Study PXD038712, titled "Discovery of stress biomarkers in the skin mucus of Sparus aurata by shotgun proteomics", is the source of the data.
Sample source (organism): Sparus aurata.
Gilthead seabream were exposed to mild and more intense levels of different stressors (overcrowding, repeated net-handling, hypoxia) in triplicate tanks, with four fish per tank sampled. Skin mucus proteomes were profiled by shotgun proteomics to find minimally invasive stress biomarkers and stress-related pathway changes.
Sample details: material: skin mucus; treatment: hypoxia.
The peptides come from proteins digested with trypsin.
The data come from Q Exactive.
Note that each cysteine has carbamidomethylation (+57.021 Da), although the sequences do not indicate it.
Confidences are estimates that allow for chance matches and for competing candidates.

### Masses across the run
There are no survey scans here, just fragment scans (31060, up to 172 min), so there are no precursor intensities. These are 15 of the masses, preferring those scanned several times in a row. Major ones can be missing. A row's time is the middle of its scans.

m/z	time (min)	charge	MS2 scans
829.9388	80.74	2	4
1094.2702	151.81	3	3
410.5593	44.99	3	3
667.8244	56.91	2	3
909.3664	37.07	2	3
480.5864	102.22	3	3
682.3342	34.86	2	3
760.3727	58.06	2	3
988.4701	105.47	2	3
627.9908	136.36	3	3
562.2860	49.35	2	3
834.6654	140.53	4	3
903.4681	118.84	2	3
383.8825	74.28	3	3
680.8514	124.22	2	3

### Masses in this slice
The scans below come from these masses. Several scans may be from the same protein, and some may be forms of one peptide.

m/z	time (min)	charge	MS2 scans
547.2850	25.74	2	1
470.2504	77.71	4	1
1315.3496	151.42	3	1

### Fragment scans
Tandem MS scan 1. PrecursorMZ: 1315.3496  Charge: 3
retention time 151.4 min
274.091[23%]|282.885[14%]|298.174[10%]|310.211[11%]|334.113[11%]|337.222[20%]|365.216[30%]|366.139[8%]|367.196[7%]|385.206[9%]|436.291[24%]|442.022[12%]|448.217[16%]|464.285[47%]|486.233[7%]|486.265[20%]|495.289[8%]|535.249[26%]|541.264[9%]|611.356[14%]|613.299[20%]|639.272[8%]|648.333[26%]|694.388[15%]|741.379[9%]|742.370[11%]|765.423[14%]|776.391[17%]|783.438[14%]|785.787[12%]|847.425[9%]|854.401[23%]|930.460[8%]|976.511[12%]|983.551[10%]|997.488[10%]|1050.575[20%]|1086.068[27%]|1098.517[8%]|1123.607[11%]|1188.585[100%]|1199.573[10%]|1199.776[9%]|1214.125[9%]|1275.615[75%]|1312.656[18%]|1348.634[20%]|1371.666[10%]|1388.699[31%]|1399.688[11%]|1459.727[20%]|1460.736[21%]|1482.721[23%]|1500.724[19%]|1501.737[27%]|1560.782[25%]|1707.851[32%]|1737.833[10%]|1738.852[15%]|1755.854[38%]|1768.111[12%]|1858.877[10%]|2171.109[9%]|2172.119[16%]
Best hit: not identified

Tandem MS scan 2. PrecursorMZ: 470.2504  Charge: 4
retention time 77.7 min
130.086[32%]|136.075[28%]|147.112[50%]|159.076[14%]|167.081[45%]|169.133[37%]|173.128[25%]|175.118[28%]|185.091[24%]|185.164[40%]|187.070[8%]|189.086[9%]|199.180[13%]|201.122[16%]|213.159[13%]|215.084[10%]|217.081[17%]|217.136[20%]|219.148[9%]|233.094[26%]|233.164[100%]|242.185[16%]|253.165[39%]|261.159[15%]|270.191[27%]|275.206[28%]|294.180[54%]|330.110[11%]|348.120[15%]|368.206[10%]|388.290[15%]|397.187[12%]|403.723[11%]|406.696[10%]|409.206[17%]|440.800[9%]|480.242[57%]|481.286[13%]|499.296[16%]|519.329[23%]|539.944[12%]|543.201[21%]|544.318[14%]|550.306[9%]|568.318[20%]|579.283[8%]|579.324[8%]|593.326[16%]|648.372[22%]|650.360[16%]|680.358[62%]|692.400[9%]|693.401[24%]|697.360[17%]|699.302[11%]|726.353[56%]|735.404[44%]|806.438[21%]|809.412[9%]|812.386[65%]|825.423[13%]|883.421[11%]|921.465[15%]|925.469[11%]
Best hit: FILRPGGSEDASEMLKK
Certainty: 0.99
Protein: Thimet oligopeptidase (THOP1, A0A671VJU2)
What each peak is:
130.09  y1-NH3
147.11  y1
233.16  a2
261.16  b2
275.21  y2
330.11  internal SEM-H2O
348.12  internal SEM
368.21  y6 2+
388.29  y3
403.72  y7 2+
519.33  y4
539.94  y15 3+
543.20  internal PGGSED
648.37  y5
735.40  y6
806.44  y7
809.41  y15 2+
921.47  y8

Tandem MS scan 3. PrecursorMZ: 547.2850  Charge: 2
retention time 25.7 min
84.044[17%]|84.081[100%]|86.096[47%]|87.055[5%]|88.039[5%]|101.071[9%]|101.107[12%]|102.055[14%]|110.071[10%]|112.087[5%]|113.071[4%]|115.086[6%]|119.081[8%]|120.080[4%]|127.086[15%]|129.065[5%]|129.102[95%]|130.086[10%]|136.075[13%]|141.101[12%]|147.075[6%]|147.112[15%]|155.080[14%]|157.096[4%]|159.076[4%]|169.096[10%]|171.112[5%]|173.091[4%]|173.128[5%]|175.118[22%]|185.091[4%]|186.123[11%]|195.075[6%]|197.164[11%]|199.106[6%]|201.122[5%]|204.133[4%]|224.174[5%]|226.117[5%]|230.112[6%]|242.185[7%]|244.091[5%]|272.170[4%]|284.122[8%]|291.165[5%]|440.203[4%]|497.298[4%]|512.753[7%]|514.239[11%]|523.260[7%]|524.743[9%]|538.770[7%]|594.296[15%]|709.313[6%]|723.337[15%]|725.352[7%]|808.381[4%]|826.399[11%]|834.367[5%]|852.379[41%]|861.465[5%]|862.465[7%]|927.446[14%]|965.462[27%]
Best hit: KLEEAFNSR
Certainty: 0.99
Protein: Thimet oligopeptidase (THOP1, A0A671VJU2)
What each peak is:
84.04  imm. E-H2O
84.08  imm. K-NH3
86.10  imm. L/I
87.06  imm. N
101.11  a1
102.06  imm. E
112.09  imm. R-NH3
120.08  imm. F
175.12  y1
224.17  b2-H2O
242.19  b2
523.26  y4
538.77  prec-NH3 2+
594.30  y5
723.34  y6
834.37  y7-H2O
852.38  y7
965.46  y8

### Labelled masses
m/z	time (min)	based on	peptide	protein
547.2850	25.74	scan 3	KLEEAFNSR	THOP1
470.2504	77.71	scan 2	FILRPGGSEDASEMLKK	THOP1
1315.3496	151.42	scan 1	unlabelled	-

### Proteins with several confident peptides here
- Scans 2 and 3: 2 peptides of Thimet oligopeptidase (THOP1, A0A671VJU2). These scans cover residues 269-277 and 674-690 of its 719 residues.